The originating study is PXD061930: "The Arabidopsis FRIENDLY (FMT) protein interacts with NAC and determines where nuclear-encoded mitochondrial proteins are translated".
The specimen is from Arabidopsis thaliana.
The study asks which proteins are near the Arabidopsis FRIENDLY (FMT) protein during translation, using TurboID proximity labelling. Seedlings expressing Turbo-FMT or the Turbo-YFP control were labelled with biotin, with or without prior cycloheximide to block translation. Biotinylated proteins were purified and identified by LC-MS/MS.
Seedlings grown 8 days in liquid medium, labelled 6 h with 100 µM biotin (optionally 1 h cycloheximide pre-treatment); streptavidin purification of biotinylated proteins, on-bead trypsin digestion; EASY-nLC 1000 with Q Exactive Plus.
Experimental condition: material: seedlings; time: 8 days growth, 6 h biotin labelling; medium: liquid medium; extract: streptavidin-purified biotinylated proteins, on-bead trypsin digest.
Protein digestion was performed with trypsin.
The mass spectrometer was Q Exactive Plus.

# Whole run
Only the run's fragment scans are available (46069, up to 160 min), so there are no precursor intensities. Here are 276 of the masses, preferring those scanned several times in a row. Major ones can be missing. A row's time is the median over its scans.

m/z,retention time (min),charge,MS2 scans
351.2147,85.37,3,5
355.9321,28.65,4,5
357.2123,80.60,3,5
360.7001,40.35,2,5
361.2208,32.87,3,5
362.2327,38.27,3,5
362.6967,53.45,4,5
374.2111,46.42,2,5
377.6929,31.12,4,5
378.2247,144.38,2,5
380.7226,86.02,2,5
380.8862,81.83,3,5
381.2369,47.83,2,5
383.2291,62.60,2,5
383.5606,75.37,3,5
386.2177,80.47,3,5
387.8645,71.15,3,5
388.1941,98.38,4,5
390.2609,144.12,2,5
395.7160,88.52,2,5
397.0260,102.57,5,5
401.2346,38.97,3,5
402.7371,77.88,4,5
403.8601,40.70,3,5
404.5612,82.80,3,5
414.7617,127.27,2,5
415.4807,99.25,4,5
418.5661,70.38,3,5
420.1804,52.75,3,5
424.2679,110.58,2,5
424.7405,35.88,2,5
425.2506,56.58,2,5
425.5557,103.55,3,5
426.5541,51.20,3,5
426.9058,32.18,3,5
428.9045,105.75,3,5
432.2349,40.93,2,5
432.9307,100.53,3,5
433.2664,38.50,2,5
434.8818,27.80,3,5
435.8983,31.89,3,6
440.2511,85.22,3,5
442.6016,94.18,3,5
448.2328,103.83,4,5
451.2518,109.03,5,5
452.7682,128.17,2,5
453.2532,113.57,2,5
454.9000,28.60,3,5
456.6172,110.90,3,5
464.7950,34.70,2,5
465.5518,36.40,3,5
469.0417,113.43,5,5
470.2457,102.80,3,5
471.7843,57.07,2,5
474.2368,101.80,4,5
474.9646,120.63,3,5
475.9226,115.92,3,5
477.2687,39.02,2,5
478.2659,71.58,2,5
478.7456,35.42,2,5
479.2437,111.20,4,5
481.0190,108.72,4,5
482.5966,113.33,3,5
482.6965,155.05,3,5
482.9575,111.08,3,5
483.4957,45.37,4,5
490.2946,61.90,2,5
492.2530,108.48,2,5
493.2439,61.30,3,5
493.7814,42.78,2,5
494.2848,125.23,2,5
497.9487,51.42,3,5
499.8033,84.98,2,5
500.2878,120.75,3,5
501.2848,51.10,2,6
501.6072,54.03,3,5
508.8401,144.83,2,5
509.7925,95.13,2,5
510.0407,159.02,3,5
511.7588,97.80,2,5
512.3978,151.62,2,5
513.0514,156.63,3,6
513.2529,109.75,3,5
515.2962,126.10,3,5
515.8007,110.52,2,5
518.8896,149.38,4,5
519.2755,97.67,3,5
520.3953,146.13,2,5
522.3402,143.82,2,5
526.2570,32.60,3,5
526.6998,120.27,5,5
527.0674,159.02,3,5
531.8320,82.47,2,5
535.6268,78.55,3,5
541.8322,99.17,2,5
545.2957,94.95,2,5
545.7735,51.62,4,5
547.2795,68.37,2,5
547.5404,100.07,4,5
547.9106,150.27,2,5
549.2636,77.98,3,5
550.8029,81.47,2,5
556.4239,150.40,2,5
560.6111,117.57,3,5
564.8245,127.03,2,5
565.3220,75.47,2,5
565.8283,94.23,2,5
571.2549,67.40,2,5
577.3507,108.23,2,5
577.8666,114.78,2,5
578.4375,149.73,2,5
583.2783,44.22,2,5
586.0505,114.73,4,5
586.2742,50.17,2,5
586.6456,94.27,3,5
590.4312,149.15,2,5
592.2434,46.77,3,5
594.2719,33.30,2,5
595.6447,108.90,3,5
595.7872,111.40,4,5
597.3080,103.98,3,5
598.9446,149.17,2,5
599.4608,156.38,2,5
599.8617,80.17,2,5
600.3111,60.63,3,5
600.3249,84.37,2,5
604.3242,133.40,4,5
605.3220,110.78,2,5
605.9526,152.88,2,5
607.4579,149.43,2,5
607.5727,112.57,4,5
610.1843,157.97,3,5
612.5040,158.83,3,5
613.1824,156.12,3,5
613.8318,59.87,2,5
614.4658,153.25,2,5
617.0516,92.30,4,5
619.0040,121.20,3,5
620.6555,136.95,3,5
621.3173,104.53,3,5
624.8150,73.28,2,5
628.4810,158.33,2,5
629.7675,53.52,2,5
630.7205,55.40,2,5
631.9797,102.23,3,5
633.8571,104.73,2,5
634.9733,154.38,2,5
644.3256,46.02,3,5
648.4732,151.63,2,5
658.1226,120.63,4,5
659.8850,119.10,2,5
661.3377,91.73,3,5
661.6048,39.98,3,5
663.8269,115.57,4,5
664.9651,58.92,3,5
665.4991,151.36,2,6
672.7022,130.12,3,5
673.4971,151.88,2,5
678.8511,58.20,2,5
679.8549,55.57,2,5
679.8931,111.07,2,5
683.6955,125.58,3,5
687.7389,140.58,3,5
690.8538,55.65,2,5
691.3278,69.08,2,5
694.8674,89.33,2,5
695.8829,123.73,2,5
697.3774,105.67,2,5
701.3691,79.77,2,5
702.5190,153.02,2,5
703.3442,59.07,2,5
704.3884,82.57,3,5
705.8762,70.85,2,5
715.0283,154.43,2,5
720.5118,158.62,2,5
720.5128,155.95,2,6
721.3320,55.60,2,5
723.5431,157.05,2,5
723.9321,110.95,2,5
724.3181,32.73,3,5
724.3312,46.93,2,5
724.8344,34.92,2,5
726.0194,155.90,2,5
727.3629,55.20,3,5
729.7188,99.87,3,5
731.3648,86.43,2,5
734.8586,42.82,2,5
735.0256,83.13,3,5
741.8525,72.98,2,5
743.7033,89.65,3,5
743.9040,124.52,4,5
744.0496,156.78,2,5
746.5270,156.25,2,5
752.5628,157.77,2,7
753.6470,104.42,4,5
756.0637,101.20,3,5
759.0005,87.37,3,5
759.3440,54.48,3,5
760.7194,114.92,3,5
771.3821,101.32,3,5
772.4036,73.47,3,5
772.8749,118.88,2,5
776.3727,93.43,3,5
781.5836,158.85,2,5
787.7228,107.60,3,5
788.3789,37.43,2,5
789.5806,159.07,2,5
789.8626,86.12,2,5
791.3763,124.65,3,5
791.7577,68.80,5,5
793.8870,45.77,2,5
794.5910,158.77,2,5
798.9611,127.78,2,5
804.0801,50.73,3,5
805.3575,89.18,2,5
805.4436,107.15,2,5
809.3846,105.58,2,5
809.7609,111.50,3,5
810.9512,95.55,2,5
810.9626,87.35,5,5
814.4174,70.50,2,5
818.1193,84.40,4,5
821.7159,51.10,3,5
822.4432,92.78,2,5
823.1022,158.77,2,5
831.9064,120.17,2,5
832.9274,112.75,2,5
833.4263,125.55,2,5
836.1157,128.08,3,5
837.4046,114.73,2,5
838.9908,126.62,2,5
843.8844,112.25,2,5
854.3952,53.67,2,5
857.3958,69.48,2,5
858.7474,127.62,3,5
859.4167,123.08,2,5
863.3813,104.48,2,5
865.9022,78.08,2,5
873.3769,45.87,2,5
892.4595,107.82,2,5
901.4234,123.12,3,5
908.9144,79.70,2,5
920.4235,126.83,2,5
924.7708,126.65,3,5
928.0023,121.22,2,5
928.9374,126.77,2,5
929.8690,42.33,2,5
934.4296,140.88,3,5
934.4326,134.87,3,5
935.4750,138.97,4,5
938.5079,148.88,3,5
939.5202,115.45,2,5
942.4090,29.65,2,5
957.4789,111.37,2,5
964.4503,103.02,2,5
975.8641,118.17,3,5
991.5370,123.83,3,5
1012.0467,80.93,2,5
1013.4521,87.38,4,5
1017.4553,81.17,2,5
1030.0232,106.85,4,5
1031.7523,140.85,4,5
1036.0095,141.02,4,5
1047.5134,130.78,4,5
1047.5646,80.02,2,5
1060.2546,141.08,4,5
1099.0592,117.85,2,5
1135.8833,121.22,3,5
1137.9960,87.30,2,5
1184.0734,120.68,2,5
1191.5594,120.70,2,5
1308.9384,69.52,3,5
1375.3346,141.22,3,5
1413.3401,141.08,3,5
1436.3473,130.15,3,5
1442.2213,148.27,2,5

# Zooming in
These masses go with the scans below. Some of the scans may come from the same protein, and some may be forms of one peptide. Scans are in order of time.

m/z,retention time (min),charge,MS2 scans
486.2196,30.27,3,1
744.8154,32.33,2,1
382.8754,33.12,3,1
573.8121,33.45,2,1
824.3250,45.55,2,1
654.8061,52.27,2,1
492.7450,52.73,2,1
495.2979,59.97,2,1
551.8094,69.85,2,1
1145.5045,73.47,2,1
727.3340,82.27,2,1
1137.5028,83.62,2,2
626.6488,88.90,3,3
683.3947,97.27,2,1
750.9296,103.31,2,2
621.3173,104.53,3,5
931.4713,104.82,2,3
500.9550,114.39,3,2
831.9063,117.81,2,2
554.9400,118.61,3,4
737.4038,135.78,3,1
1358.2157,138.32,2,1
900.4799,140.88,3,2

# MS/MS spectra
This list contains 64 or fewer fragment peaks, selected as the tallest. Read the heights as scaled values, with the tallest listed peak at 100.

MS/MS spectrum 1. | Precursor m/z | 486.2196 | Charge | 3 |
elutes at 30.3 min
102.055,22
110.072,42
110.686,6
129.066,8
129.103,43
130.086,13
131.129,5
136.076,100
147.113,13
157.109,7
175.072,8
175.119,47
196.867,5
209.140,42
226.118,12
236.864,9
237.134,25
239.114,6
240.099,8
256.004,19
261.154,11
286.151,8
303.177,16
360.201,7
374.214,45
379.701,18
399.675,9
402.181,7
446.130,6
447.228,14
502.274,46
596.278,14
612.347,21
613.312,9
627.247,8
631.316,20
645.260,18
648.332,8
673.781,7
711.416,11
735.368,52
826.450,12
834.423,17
Peak labels:
175.119,y1 +R
303.177,y2 +Q
374.214,y3 +A
502.274,y4 +Q
631.316,y5 +E
402.181,b3 +YTH
157.109,y1-H2O
286.151,y2-NH3
645.260,b6-H2O
175.072,int SS
239.114,int TH
102.055,immonium E
110.072,immonium H
136.076,immonium Y
Call: YTHSSSYEQAQR (99%)
Protein: Transcription factor 25 (At2g46900, A0A178VSX5)

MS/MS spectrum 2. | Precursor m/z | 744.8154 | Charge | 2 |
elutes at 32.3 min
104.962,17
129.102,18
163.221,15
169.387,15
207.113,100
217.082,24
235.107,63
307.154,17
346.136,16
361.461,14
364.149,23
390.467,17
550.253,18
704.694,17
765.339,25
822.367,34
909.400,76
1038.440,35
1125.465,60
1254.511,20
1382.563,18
Peak labels:
550.253,y6
765.339,y8 +SQ
822.367,y9 +G
909.400,y10 +S
1038.440,y11 +E
1125.465,y12 +S
1254.511,y13 +E
235.107,b2 +SF
364.149,b3 +E
346.136,b3-H2O
207.113,a2
217.082,int ES
Call: SFESESGSQGGSSSR (99%)
Protein: Transcription factor 25 (At2g46900, A0A178VSX5)

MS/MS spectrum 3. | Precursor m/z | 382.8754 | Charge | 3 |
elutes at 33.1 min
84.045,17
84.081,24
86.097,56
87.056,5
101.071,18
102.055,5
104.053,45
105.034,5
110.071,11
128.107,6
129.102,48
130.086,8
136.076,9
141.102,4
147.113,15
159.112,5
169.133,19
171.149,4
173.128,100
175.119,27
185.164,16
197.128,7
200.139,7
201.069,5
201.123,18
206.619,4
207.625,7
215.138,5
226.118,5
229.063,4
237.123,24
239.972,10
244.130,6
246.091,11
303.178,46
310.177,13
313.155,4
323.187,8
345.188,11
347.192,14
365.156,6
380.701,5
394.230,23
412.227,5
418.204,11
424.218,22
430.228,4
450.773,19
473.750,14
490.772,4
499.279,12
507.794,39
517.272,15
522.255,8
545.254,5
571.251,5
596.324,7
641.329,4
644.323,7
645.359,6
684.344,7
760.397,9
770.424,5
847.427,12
Peak labels:
175.119,y1 +R
303.178,y2 +Q
418.204,y3 +D
517.272,y4 +V
323.187,y5^2 +K
760.397,y6 +D
380.701,y6^2
847.427,y7 +S
424.218,y7^2
473.750,y8^2 +V
201.123,b2 +TV
173.128,a2
430.228,int VSDK
84.045,immonium Q-NH3
84.081,immonium K-NH3
101.071,immonium Q
Call: TVVSDKVDQR (99%)
Protein: LRR repeats and ubiquitin-like domain-containing protein At2g30105 (At2g30105, P0C895)

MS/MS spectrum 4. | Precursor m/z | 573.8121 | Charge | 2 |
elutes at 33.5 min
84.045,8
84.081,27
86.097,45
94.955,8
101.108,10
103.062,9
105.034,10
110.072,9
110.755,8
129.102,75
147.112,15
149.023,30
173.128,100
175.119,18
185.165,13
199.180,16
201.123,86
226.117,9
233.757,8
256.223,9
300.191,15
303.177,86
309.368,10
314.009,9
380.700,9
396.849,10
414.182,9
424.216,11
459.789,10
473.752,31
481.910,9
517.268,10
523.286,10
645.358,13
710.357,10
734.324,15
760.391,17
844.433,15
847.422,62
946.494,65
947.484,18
Same neutral mass as scan 3, in a different charge state and at about the same time. Recurring here: scan 3's y1, y2, y4, y6, y6^2, y7, y7^2 and y8^2.
Peak labels:
175.119,y1 +R
303.177,y2 +Q
517.268,y4 +VD
645.358,y5 +K
760.391,y6 +D
380.700,y6^2
847.422,y7 +S
424.216,y7^2
946.494,y8 +V
473.752,y8^2
523.286,y9^2 +V
201.123,b2 +TV
300.191,b3 +V
844.433,b8
173.128,a2
84.045,immonium Q-NH3
84.081,immonium K-NH3
101.108,immonium K
Call: TVVSDKVDQR (99%)
Protein: LRR repeats and ubiquitin-like domain-containing protein At2g30105 (At2g30105, P0C895)

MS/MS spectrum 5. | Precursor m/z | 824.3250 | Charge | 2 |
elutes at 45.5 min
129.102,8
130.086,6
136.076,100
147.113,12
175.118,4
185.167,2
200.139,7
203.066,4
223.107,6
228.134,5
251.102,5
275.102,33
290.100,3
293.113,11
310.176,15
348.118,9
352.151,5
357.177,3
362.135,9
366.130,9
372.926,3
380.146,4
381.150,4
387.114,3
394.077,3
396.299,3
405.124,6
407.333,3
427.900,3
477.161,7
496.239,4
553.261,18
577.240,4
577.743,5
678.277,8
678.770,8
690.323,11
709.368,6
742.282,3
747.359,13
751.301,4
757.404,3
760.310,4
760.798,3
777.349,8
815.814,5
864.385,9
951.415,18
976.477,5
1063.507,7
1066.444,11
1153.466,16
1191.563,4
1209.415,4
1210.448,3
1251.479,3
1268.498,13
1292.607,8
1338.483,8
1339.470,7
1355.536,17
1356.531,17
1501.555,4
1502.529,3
Peak labels:
147.113,y1 +K
310.176,y2 +Y
496.239,y4 +GE
553.261,y5 +G
690.323,y6 +H
777.349,y7 +S
864.385,y8 +S
951.415,y9 +S
1066.444,y10 +D
1153.466,y11 +S
577.240,y11^2
1268.498,y12 +D
1355.536,y13 +S
678.277,y13^2
293.113,b2 +[Acetyl]-SY
380.146,b3 +S
1209.415,b12
1338.483,b13 +E
129.102,y1-H2O
130.086,y1-NH3
1251.479,y12-NH3
275.102,b2-H2O
362.135,b3-H2O
477.161,b4-H2O
352.151,a3
815.814,precursor-NH3^2
203.066,int SD
223.107,int YS-CO
251.102,int YS
290.100,int SDS
348.118,int YSD-H2O
366.130,int YSD
381.150,int HGGE
405.124,int SDSD
136.076,immonium Y
577.743,y11^2 M+1
1356.531,y13 M+1
Call: [Acetyl]-SYSDSDSSSHGGEYK (99%)
Protein: SNARE-interacting protein KEULE (KEU, Q9C5X3)

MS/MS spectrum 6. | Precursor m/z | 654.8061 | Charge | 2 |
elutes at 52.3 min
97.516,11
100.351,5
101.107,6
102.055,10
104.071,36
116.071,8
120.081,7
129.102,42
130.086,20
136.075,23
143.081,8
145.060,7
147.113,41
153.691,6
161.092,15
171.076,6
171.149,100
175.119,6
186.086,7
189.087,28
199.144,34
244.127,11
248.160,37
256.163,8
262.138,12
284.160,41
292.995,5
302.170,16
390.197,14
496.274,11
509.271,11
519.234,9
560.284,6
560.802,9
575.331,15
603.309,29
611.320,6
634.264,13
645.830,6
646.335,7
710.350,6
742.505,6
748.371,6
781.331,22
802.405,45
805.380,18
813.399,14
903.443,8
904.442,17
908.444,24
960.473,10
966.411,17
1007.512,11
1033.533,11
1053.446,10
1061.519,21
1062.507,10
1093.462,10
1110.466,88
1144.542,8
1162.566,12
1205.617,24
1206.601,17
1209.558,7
Peak labels:
147.113,y1 +K
262.138,y2 +D
390.197,y4 +GA
519.234,y5 +E
634.264,y6 +D
781.331,y7 +F
966.411,y9 +GQ
1053.446,y10 +S
1110.466,y11 +G
199.144,b2 +VV
256.163,b3 +G
129.102,y1-H2O
130.086,y1-NH3
244.127,y2-H2O
171.149,a2
101.107,immonium K
102.055,immonium E
120.081,immonium F
Call: VVGSGQFDEGADK (99%)
Protein: LRR repeats and ubiquitin-like domain-containing protein At2g30105 (At2g30105, P0C895)

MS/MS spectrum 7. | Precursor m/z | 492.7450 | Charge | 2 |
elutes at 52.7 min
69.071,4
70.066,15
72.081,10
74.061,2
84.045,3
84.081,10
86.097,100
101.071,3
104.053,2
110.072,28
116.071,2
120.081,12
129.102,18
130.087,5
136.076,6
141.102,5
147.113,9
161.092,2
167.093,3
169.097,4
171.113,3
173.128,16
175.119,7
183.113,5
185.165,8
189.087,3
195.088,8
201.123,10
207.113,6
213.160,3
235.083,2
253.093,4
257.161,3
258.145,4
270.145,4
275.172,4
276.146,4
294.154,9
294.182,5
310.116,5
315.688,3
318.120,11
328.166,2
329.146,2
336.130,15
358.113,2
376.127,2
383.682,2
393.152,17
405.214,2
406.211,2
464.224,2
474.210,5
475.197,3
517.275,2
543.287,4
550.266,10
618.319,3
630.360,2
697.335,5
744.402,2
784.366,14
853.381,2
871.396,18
Peak labels:
147.113,y1 +K
275.172,y2 +Q
406.211,y3 +M
550.266,y5 +GS
697.335,y6 +F
784.366,y7 +S
871.396,y8 +S
201.123,b2 +IS
129.102,y1-H2O
130.087,y1-NH3
257.161,y2-H2O
258.145,y2-NH3
383.682,y7-H2O^2
853.381,y8-H2O
183.113,b2-H2O
270.145,b3-H2O
173.128,a2
84.045,immonium Q-NH3
84.081,immonium K-NH3
86.097,immonium L/I
101.071,immonium Q
104.053,immonium M
120.081,immonium F
Call: ISSFGSMQK (99%)
Protein: LRR repeats and ubiquitin-like domain-containing protein At2g30105 (At2g30105, P0C895)

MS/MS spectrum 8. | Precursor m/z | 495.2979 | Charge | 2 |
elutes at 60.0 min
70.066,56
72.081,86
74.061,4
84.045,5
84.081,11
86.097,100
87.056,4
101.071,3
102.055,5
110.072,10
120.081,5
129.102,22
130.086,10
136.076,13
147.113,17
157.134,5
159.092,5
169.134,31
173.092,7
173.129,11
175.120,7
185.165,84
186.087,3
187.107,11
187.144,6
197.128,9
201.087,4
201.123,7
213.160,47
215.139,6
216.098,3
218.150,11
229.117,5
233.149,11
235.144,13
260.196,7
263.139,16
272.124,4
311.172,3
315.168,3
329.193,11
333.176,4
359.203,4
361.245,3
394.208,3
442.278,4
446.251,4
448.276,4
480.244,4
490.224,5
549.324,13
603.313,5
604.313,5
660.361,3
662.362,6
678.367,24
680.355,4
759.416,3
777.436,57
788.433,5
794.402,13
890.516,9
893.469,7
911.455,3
Peak labels:
147.113,y1 +K
260.196,y2 +L
361.245,y3 +T
448.276,y4 +S
549.324,y5 +T
678.367,y6 +E
777.436,y7 +V
890.516,y8 +L
213.160,b2 +VL
129.102,y1-H2O
130.086,y1-NH3
660.361,y6-H2O
185.165,a2
187.144,int TL-CO
197.128,int TL-H2O
201.123,int VE-CO
215.139,int TL
229.117,int VE
72.081,immonium V
74.061,immonium T
84.045,immonium E-H2O
84.081,immonium K-NH3
86.097,immonium L/I
102.055,immonium E
Call: VLVETSTLK (99%)
Protein: LRR repeats and ubiquitin-like domain-containing protein At2g30105 (At2g30105, P0C895)

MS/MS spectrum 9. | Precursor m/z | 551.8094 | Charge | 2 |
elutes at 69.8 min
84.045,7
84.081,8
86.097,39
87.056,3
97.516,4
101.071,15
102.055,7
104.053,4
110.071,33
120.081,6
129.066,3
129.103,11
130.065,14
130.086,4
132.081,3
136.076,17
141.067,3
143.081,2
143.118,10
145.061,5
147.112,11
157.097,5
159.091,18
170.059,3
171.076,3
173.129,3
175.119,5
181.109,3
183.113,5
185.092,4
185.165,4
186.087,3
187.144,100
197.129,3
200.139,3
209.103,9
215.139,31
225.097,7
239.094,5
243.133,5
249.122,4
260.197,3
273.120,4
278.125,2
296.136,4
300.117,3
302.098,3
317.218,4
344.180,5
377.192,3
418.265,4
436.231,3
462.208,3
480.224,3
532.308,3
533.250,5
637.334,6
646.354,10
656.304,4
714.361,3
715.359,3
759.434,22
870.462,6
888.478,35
Peak labels:
147.112,y1 +K
260.197,y2 +L
317.218,y3 +G
418.265,y4 +T
532.308,y5 +N
646.354,y6 +N
759.434,y7 +L
888.478,y8 +E
215.139,b2 +TL
344.180,b3 +E
129.103,y1-H2O
130.086,y1-NH3
870.462,y8-H2O
436.231,y8-NH3^2
197.129,b2-H2O
187.144,a2
243.133,int LE
273.120,int NTG
84.045,immonium E-H2O
84.081,immonium K-NH3
86.097,immonium L/I
87.056,immonium N
102.055,immonium E
Call: TLELNNTGLK (99%)
Protein: LRR repeats and ubiquitin-like domain-containing protein At2g30105 (At2g30105, P0C895)

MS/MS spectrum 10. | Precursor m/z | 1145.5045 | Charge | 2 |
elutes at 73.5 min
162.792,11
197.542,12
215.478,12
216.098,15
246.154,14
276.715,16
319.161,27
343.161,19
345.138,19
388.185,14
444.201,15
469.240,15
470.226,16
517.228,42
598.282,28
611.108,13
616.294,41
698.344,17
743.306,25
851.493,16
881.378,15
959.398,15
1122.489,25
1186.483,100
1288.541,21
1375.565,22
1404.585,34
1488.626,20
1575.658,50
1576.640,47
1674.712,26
Peak labels:
319.161,y3 +N[Deamidated]GK
743.306,y7
1186.483,y11
1488.626,y14 +NST
1575.658,y15 +S
1674.712,y16 +V
388.185,b4
517.228,b5 +E
616.294,b6 +V
1122.489,y11-CH4SO
598.282,b6-H2O
698.344,b7-NH3
216.098,int TN
343.161,int NEV
Call: ATTNEVVSNSTPMTNGGYM[Oxidation]N[Deamidated]GK (85%)
Protein: Biotin carboxyl carrier protein of acetyl-CoA carboxylase 2, chloroplastic (BCCP2, Q9LLC1)

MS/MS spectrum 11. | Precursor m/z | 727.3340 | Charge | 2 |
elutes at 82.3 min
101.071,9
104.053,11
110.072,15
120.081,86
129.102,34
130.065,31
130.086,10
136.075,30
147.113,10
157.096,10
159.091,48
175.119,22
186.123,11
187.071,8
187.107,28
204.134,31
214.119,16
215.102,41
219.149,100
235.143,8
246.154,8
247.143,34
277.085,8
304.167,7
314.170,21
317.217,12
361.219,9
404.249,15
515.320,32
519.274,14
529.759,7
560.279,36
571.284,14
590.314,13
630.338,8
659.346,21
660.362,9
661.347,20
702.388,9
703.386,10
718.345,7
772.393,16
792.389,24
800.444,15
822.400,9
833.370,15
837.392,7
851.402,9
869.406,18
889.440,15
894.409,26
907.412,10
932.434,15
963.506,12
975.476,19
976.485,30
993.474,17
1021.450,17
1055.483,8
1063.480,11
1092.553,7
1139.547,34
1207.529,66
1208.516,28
Peak labels:
147.113,y1 +K
204.134,y2 +G
317.217,y3 +I
404.249,y4 +S
519.274,y5 +D
590.314,y6 +A
661.347,y7 +A
792.389,y8 +M
907.412,y9 +D
1021.450,y10 +N
1207.529,y12 +GE
247.143,b2 +FV
304.167,b3 +G
129.102,y1-H2O
130.086,y1-NH3
186.123,y2-H2O
187.107,y2-NH3
219.149,a2
104.053,immonium M
120.081,immonium F
Call: FVGENDMAADSIGK (99%)
Protein: Transcription factor 25 (At2g46900, A0A178VSX5)

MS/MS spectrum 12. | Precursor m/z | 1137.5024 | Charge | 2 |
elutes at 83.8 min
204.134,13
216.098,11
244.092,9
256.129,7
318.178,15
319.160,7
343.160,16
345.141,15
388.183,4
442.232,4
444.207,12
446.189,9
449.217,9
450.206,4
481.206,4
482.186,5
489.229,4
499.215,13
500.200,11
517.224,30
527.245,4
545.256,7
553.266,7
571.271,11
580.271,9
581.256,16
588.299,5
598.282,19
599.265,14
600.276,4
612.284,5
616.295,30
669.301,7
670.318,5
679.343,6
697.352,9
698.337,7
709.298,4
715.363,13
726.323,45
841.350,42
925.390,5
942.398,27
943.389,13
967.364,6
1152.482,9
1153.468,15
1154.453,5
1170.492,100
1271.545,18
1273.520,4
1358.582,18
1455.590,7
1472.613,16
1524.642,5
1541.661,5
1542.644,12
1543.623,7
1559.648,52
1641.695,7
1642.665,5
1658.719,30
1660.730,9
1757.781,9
Relative to scan 10, the neutral mass is about 16.00 Da lighter. The peaks in common include scan 10's b4, b5 and b6. Moved by the same mass: scan 10's y11 to 1170.492, y14 to 1472.613, y15 to 1559.648, y16 to 1658.719.
Peak labels:
204.134,y2 +GK
318.178,y3 +N
449.217,y4 +M
612.284,y5 +Y
669.301,y6 +G
726.323,y7 +G
841.350,y8 +N[Deamidated]
942.398,y9 +T
1170.492,y11 +PM
1271.545,y12 +T
1358.582,y13 +S
1472.613,y14 +N
1559.648,y15 +S
1658.719,y16 +V
1757.781,y17 +V
388.183,b4
517.224,b5 +E
616.295,b6 +V
715.363,b7 +V
709.298,y7-NH3
1152.482,y11-H2O
1153.468,y11-NH3
1455.590,y14-NH3
1641.695,y16-NH3
256.129,b3-H2O
499.215,b5-H2O
500.200,b5-NH3
598.282,b6-H2O
599.265,b6-NH3
697.352,b7-H2O
698.337,b7-NH3
489.229,a5
588.299,a6
216.098,int TN
244.092,int NE
343.160,int NEV
345.141,int TNE
442.232,int NEVV
444.207,int TNEV
446.189,int TTNE
Call: ATTNEVVSNSTPMTN[Deamidated]GGYMNGK (99%)
Protein: Biotin carboxyl carrier protein of acetyl-CoA carboxylase 2, chloroplastic (BCCP2, Q9LLC1)

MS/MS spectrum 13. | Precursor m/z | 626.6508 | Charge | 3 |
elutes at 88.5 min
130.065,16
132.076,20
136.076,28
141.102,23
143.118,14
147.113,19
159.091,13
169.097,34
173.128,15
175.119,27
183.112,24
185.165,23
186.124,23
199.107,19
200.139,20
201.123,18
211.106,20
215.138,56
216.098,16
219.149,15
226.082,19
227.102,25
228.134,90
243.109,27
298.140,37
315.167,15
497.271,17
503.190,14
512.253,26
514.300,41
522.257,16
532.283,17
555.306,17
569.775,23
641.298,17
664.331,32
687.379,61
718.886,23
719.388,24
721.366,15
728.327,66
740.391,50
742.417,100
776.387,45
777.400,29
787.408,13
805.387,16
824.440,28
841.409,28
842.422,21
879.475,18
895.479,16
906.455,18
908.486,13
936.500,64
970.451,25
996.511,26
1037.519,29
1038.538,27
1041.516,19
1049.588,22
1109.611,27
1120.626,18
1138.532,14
Peak labels:
147.113,y1 +K
512.253,y4 +FM[Oxidation]A
641.298,y5 +E
728.327,y6 +S
841.409,y7 +L
970.451,y8 +E
1138.532,y10 +PA
569.775,y10^2
200.139,b2 +AK
514.300,b5 +TNV
740.391,b7 +PE
908.486,b9 +PA
1037.519,b10 +E
201.123,y2-NH3
664.331,y6-CH4SO
906.455,y8-CH4SO
183.112,b2-NH3
497.271,b5-NH3
298.140,int EPA
315.167,int TNV
Call: AKTNVPEPAELSEFM[Oxidation]AK (99%)
Protein: Biotin carboxyl carrier protein of acetyl-CoA carboxylase 2, chloroplastic (BCCP2, Q9LLC1)

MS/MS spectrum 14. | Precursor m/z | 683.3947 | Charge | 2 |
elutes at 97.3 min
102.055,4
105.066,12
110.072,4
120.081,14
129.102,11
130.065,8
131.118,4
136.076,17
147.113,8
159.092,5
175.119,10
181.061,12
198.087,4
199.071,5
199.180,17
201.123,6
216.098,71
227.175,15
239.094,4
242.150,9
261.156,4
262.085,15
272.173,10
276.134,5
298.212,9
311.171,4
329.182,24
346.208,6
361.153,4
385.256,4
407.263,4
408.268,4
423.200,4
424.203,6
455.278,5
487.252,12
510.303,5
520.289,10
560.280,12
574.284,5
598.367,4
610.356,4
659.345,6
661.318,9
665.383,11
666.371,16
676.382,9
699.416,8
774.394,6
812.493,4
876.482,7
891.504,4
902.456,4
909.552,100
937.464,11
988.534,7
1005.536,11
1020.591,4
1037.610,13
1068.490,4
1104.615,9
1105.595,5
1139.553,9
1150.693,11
Peak labels:
175.119,y1 +R
272.173,y2 +P
385.256,y3 +L
598.367,y5 +NV
699.416,y6 +T
812.493,y7 +I
909.552,y8 +P
455.278,y8^2
1037.610,y9 +Q
1150.693,y10 +L
216.098,b2 +SQ
329.182,b3 +L
1020.591,y9-NH3
510.303,y9-H2O^2
198.087,b2-H2O
199.071,b2-NH3
311.171,b3-H2O
242.150,int QL
Call: SQLQPITNVLPR (99%)
Protein: LRR repeats and ubiquitin-like domain-containing protein At2g30105 (At2g30105, P0C895)
Probable co-eluting peptide: LLAMYLSSPENK, charge 2, m/z 683.36; its peaks: y1 147.113, b2 227.175, y2 261.156, b3 298.212, y4 487.252, y5 574.284, y6 661.318, y7 774.394, y8 937.464

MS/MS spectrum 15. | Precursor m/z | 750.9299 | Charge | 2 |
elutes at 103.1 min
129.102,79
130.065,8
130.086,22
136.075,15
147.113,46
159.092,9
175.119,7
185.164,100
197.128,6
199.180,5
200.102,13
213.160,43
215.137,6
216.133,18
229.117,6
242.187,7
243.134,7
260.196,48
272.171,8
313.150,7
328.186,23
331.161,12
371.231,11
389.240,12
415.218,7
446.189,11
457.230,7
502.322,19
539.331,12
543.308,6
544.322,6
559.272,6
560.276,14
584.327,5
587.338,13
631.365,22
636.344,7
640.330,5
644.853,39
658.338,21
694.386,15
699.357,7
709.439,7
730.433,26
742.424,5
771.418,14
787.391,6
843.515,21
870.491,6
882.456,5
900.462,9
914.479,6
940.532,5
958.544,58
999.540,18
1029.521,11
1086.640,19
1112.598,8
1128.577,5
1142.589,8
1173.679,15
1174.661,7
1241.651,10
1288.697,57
Peak labels:
147.113,y1 +K
260.196,y2 +L
389.240,y3 +E
502.322,y4 +L
631.365,y5 +E
730.433,y6 +V
843.515,y7 +I
958.544,y8 +D
1086.640,y9 +K
1173.679,y10 +S
587.338,y10^2
1288.697,y11 +D
644.853,y11^2
694.386,y12^2 +V
213.160,b2 +LV
328.186,b3 +D
415.218,b4 +S
543.308,b5 +K
658.338,b6 +D
771.418,b7 +I
870.491,b8 +V
999.540,b9 +E
1241.651,b11 +LE
129.102,y1-H2O
130.086,y1-NH3
242.187,y2-H2O
371.231,y3-H2O
940.532,y8-H2O
636.344,y11-NH3^2
640.330,b6-H2O
185.164,a2
215.137,int EL-CO
216.133,int SK
229.117,int DI
243.134,int EL
313.150,int DSK-H2O
331.161,int DSK
446.189,int DSKD
457.230,int DIVE
Call: LVDSKDIVELELK (99%)
Protein: Biotin carboxyl carrier protein of acetyl-CoA carboxylase 2, chloroplastic (BCCP2, Q9LLC1)

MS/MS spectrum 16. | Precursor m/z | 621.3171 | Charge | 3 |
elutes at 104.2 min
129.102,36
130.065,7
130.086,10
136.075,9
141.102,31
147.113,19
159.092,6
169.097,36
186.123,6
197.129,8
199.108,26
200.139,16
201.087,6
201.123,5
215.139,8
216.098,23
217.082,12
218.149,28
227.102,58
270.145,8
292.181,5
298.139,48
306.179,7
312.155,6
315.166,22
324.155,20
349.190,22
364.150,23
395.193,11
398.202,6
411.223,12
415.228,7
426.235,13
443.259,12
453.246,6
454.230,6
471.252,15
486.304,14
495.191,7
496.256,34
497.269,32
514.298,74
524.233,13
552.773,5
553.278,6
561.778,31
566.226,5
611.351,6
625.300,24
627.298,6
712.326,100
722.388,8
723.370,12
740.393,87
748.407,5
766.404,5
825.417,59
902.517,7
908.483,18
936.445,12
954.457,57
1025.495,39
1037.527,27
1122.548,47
Against scan 13, this peptide measures about 16.00 Da lighter. Shared peaks include that scan's b2, b5, b7, b9, b10 and y1. Shifted by that mass: that scan's y4 to 496.256, y5 to 625.300, y6 to 712.326, y7 to 825.417, y8 to 954.457.
Peak labels:
147.113,y1 +K
218.149,y2 +A
349.190,y3 +M
496.256,y4 +F
625.300,y5 +E
712.326,y6 +S
825.417,y7 +L
954.457,y8 +E
1025.495,y9 +A
1122.548,y10 +P
561.778,y10^2
200.139,b2 +AK
415.228,b4 +TN
514.298,b5 +V
611.351,b6 +P
306.179,b6^2
740.393,b7 +E
908.483,b9 +PA
1037.527,b10 +E
129.102,y1-H2O
130.086,y1-NH3
201.123,y2-NH3
936.445,y8-H2O
552.773,y10-H2O^2
398.202,b4-NH3
497.269,b5-NH3
722.388,b7-H2O
723.370,b7-NH3
486.304,a5
141.102,int PA-CO
169.097,int PA
197.129,int VP
199.108,int PE-CO
201.087,int AE
216.098,int TN
217.082,int SE
227.102,int PE
298.139,int EPA
315.166,int TNV
324.155,int PEP
364.150,int SEF
395.193,int PEPA
411.223,int PAEL
443.259,int KTNV
495.191,int SEFM
524.233,int PEPAE
627.298,int PAELSE
553.278,y10-H2O^2 M+1
Call: AKTNVPEPAELSEFMAK (99%)
Protein: Biotin carboxyl carrier protein of acetyl-CoA carboxylase 2, chloroplastic (BCCP2, Q9LLC1)

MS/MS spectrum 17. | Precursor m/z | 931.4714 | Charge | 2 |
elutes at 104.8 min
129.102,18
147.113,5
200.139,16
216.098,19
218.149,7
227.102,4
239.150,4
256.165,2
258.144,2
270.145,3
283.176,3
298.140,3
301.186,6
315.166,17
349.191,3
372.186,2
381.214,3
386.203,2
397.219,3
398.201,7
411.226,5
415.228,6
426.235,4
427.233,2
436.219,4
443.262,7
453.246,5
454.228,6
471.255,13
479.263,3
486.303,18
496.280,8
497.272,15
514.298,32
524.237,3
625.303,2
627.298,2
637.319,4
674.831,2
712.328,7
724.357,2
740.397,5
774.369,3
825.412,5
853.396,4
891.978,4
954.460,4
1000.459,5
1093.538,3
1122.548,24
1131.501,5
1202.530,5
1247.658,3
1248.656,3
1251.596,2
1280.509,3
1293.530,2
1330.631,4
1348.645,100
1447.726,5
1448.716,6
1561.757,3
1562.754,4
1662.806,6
Same neutral mass as scan 16, at another charge. Recurring here: scan 16's y1, y2, y3, y5, y6, y7, y8 and y10.
Peak labels:
147.113,y1 +K
218.149,y2 +A
349.191,y3 +M
625.303,y5 +EF
712.328,y6 +S
825.412,y7 +L
954.460,y8 +E
1122.548,y10 +PA
1251.596,y11 +E
1348.645,y12 +P
674.831,y12^2
1447.726,y13 +V
724.357,y13^2
1561.757,y14 +N
1662.806,y15 +T
200.139,b2 +AK
301.186,b3 +T
415.228,b4 +N
514.298,b5 +V
740.397,b7 +PE
129.102,y1-H2O
1330.631,y12-H2O
283.176,b3-H2O
397.219,b4-H2O
398.201,b4-NH3
496.280,b5-H2O
497.272,b5-NH3
486.303,a5
216.098,int TN
227.102,int PE
298.140,int EPA
315.166,int TNV
411.226,int PAEL
443.262,int KTNV
524.237,int PEPAE
627.298,int PAELSE
637.319,int PEPAEL
1562.754,y14 M+1
Call: AKTNVPEPAELSEFMAK (99%)
Protein: Biotin carboxyl carrier protein of acetyl-CoA carboxylase 2, chloroplastic (BCCP2, Q9LLC1)

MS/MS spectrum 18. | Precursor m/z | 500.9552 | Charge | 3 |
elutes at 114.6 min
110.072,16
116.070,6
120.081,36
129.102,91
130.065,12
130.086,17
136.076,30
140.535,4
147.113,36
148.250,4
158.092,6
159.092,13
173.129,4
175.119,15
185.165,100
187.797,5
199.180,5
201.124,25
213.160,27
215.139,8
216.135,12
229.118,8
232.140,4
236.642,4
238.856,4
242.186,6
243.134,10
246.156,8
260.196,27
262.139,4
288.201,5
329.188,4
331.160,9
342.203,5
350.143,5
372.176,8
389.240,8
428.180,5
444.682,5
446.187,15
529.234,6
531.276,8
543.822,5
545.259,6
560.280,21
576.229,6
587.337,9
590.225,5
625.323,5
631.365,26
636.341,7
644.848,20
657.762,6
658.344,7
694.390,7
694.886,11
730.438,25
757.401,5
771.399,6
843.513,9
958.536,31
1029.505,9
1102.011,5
The same neutral mass as scan 15, in a different charge state, but 11 min later. The peaks in common include that scan's y3, y5, y6, y7, y8, y10^2, y11^2 and y12^2.
Peak labels:
147.113,y1 +K
260.196,y2 +L
389.240,y3 +E
631.365,y5 +EL
730.438,y6 +V
843.513,y7 +I
958.536,y8 +D
543.822,y9^2 +K
587.337,y10^2 +S
644.848,y11^2 +D
694.390,y12^2 +V
213.160,b2 +LV
658.344,b6
129.102,y1-H2O
130.086,y1-NH3
242.186,y2-H2O
636.341,y11-NH3^2
185.165,a2
201.124,int DI-CO
215.139,int EL-CO
216.135,int SK
229.118,int DI
243.134,int EL
331.160,int DSK
342.203,int IVE
372.176,int ELE
446.187,int DSKD
694.886,y12^2 M+1
Call: LVDSKDIVELELK (99%)
Protein: Biotin carboxyl carrier protein of acetyl-CoA carboxylase 2, chloroplastic (BCCP2, Q9LLC1)

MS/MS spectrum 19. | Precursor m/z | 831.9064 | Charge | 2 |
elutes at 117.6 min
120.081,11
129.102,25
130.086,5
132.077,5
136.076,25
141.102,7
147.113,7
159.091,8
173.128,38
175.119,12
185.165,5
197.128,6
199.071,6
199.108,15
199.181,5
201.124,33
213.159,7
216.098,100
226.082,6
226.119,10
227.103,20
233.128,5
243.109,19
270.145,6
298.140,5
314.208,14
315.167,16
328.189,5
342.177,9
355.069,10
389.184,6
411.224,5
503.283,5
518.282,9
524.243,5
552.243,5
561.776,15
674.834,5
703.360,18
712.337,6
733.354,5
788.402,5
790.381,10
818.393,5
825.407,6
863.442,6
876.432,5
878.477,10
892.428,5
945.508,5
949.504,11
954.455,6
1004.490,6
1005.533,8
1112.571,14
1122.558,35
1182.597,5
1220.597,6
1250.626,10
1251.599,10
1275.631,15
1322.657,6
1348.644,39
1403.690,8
Relative to scan 17, the neutral mass is about 199.13 Da lighter. The peaks in common include scan 17's y1, y6, y7, y8, y10, y11, y12 and y12^2. Moved by the same mass: that scan's b4 to 216.098 (b2 here), b5 to 315.167 (b3 here).
Peak labels:
147.113,y1 +K
712.337,y6
825.407,y7 +L
954.455,y8 +E
1122.558,y10 +PA
561.776,y10^2
1251.599,y11 +E
1348.644,y12 +P
674.834,y12^2
216.098,b2 +TN
315.167,b3 +V
129.102,y1-H2O
130.086,y1-NH3
201.124,y2-NH3
199.071,b2-NH3
298.140,b3-NH3
524.243,b5-NH3
197.128,int VP
199.108,int PE-CO
227.103,int PE
411.224,int PAEL
120.081,immonium F
Call: TNVPEPAELSEFMAK (99%)
Protein: Biotin carboxyl carrier protein of acetyl-CoA carboxylase 2, chloroplastic (BCCP2, Q9LLC1)

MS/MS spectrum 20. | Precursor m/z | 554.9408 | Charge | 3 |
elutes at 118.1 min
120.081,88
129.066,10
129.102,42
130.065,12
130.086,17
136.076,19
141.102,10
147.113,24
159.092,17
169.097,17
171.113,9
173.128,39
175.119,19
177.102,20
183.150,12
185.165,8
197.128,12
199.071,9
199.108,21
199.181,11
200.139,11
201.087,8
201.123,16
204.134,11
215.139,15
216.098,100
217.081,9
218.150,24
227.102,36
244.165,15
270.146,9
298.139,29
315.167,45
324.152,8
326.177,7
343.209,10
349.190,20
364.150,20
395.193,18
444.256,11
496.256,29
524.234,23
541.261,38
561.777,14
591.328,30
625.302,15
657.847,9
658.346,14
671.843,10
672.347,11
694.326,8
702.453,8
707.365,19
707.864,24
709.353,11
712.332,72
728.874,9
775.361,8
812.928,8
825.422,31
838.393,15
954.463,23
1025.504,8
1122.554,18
Same neutral mass as scan 19, in a different charge state and at about the same time. Shared peaks include that scan's b2, b3, y1, y6, y7, y8, y10 and y10^2.
Peak labels:
147.113,y1 +K
218.150,y2 +A
349.190,y3 +M
496.256,y4 +F
625.302,y5 +E
712.332,y6 +S
825.422,y7 +L
954.463,y8 +E
1025.504,y9 +A
1122.554,y10 +P
561.777,y10^2
216.098,b2 +TN
315.167,b3 +V
541.261,b5 +PE
709.353,b7 +PA
838.393,b8 +E
129.102,y1-H2O
130.086,y1-NH3
200.139,y2-H2O
201.123,y2-NH3
694.326,y6-H2O
199.071,b2-NH3
298.139,b3-NH3
395.193,b4-NH3
524.234,b5-NH3
141.102,int PA-CO
169.097,int PA
197.128,int VP
199.108,int PE-CO
201.087,int AE
217.081,int SE
227.102,int PE
364.150,int SEF
120.081,immonium F
Call: TNVPEPAELSEFMAK (99%)
Protein: Biotin carboxyl carrier protein of acetyl-CoA carboxylase 2, chloroplastic (BCCP2, Q9LLC1)

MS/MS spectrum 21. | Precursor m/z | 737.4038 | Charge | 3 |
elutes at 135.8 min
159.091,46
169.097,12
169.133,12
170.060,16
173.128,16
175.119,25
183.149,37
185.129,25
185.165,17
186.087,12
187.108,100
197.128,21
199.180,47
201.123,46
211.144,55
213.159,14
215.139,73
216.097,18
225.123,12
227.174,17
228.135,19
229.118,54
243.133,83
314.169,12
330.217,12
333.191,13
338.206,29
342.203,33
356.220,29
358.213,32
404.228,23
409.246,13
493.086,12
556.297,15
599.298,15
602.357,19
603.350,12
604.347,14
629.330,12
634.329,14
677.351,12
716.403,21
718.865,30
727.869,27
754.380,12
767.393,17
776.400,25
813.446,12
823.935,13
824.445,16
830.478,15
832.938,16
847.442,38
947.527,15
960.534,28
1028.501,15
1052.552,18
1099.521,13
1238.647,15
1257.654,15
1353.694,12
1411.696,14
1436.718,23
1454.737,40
Peak labels:
187.108,y2 +AP
243.133,b2 +EL
356.220,b3 +L
556.297,b5 +AE
1052.552,b10
1238.647,b12 +SV
1353.694,b13 +D
677.351,b13^2
1454.737,b14 +T
727.869,b14^2
776.400,b15^2 +P
832.938,b16^2 +L
169.097,y2-H2O
225.123,b2-H2O
338.206,b3-H2O
409.246,b4-H2O
1436.718,b14-H2O
718.865,b14-H2O^2
767.393,b15-H2O^2
823.935,b16-H2O^2
215.139,a2
314.169,int LAE
358.213,int PLF
Call: ELLAEDGKPVSVDTPLFVIAP (99%)
Protein: Biotin carboxyl carrier protein of acetyl-CoA carboxylase 2, chloroplastic (BCCP2, Q9LLC1)

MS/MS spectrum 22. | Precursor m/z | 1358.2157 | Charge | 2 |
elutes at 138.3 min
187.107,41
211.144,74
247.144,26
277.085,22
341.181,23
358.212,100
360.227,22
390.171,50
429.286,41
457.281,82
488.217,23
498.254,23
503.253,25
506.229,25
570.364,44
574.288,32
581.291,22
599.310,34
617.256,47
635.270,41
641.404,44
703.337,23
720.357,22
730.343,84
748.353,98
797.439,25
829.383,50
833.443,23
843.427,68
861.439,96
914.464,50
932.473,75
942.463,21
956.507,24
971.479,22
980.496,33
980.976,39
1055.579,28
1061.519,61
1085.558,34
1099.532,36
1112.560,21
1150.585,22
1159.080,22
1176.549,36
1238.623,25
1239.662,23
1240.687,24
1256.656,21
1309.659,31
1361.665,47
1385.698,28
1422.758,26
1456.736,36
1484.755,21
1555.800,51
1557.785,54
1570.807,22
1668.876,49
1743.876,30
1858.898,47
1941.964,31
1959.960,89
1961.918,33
Compared with scan 21, this peptide measures about 505.23 Da heavier. Shared peaks include that scan's y2. Moved by the same mass: scan 21's b2 to 748.353 (b7 here), b3 to 861.439 (b8 here), b5 to 1061.519 (b10 here), b10 to 1557.785 (b15 here), b12 to 1743.876 (b17 here).
Peak labels:
187.107,y2 +AP
506.229,b5
635.270,b6 +E
748.353,b7 +L
861.439,b8 +L
932.473,b9 +A
1061.519,b10 +E
1176.549,b11 +D
1361.665,b13 +GK
1557.785,b15 +PV
1743.876,b17 +SV
1858.898,b18 +D
1959.960,b19 +T
980.496,b19^2
1085.558,b21^2 +PL
1159.080,b22^2 +F
341.181,b4-H2O
488.217,b5-H2O
617.256,b6-H2O
730.343,b7-H2O
797.439,b8-CH4SO
843.427,b8-H2O
914.464,b9-H2O
1941.964,b19-H2O
971.479,b19-H2O^2
1150.585,b22-NH3^2
1256.656,b24-NH3^2
720.357,a7
833.443,a8
211.144,int PL
247.144,int FV
277.085,int M[Oxidation]E
358.212,int PLF
360.227,int LFV
390.171,int IM[Oxidation]E
457.281,int PLFV
498.254,int PVSVD
503.253,int IM[Oxidation]EL
570.364,int PLFVI
641.404,int PLFVIA
Call: SGTIM[Oxidation]ELLAEDGKPVSVDTPLFVIAP (99%)
Protein: Biotin carboxyl carrier protein of acetyl-CoA carboxylase 2, chloroplastic (BCCP2, Q9LLC1)

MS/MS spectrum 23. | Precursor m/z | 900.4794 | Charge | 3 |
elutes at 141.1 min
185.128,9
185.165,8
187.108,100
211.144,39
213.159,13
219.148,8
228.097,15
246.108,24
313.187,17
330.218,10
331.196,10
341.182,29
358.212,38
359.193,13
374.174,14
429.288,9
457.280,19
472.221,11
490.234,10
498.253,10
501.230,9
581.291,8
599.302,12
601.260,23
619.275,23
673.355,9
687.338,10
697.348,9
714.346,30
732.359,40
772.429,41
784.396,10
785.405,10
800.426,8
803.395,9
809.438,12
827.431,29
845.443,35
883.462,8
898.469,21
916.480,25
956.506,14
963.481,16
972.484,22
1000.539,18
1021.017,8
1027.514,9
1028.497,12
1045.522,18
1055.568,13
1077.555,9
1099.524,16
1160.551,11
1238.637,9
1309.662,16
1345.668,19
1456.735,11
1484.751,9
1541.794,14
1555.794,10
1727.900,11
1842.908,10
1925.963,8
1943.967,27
Against scan 22, this peptide measures about 16.00 Da lighter. Shared peaks include that scan's y2. Shifted by that mass: scan 22's b5 to 490.234, b6 to 619.275, b7 to 732.359, b8 to 845.443, b9 to 916.480.
Peak labels:
187.108,y2 +AP
246.108,b3 +SGT
359.193,b4 +I
490.234,b5 +M
619.275,b6 +E
732.359,b7 +L
845.443,b8 +L
916.480,b9 +A
1045.522,b10 +E
1160.551,b11 +D
1345.668,b13 +GK
1541.794,b15 +PV
1727.900,b17 +SV
1842.908,b18 +D
1943.967,b19 +T
972.484,b19^2
1021.017,b20^2 +P
1077.555,b21^2 +L
228.097,b3-H2O
341.182,b4-H2O
472.221,b5-H2O
601.260,b6-H2O
714.346,b7-H2O
827.431,b8-H2O
898.469,b9-H2O
1027.514,b10-H2O
1925.963,b19-H2O
963.481,b19-H2O^2
331.196,a4
185.128,int LA
185.165,int VI-CO
211.144,int PL
213.159,int VI
358.212,int PLF
374.174,int IME
457.280,int PLFV
498.253,int PVSVD
599.302,int PVSVDT
Call: SGTIMELLAEDGKPVSVDTPLFVIAP (99%)
Protein: Biotin carboxyl carrier protein of acetyl-CoA carboxylase 2, chloroplastic (BCCP2, Q9LLC1)

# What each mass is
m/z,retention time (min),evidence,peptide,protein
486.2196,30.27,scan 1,YTHSSSYEQAQR,Transcription factor 25 (A0A178VSX5)
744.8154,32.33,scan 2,SFESESGSQGGSSSR,Transcription factor 25 (A0A178VSX5)
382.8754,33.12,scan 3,TVVSDKVDQR,At2g30105
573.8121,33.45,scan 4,TVVSDKVDQR,At2g30105
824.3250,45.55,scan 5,[Acetyl]-SYSDSDSSSHGGEYK,KEU
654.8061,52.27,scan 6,VVGSGQFDEGADK,At2g30105
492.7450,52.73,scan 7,ISSFGSMQK,At2g30105
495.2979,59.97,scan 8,VLVETSTLK,At2g30105
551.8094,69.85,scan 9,TLELNNTGLK,At2g30105
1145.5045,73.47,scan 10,ATTNEVVSNSTPMTNGGYM[Oxidation]N[Deamidated]GK,BCCP2
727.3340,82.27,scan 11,FVGENDMAADSIGK,Transcription factor 25 (A0A178VSX5)
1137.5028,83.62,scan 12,ATTNEVVSNSTPMTN[Deamidated]GGYMNGK,BCCP2
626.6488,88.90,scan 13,AKTNVPEPAELSEFM[Oxidation]AK,BCCP2
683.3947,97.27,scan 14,SQLQPITNVLPR,At2g30105
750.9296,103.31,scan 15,LVDSKDIVELELK,BCCP2
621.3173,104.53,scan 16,AKTNVPEPAELSEFMAK,BCCP2
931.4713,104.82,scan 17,AKTNVPEPAELSEFMAK,BCCP2
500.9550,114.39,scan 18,LVDSKDIVELELK,BCCP2
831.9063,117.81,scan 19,TNVPEPAELSEFMAK,BCCP2
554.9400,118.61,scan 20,TNVPEPAELSEFMAK,BCCP2
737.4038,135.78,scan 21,ELLAEDGKPVSVDTPLFVIAP,BCCP2
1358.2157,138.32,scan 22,SGTIM[Oxidation]ELLAEDGKPVSVDTPLFVIAP,BCCP2
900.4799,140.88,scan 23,SGTIMELLAEDGKPVSVDTPLFVIAP,BCCP2

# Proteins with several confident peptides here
- Scans 1, 2 and 11: 3 peptides of Transcription factor 25 (At2g46900, A0A178VSX5). These scans cover residues 169-183, 228-239 and 276-289 of its 627 residues.
- Scans 3, 4, 6, 7, 8, 9 and 14: 6 peptides of LRR repeats and ubiquitin-like domain-containing protein At2g30105 (At2g30105, P0C895). These scans cover residues 39-50, 60-68, 105-114, 172-180, 298-307 and 360-372 of its 374 residues.
- Scans 10, 12, 13, 15, 16, 17, 18, 19, 20, 21, 22 and 23: 6 peptides of Biotin carboxyl carrier protein of acetyl-CoA carboxylase 2, chloroplastic (BCCP2, Q9LLC1). These scans cover residues 54-92, 99-111 and 230-255 of its 255 residues.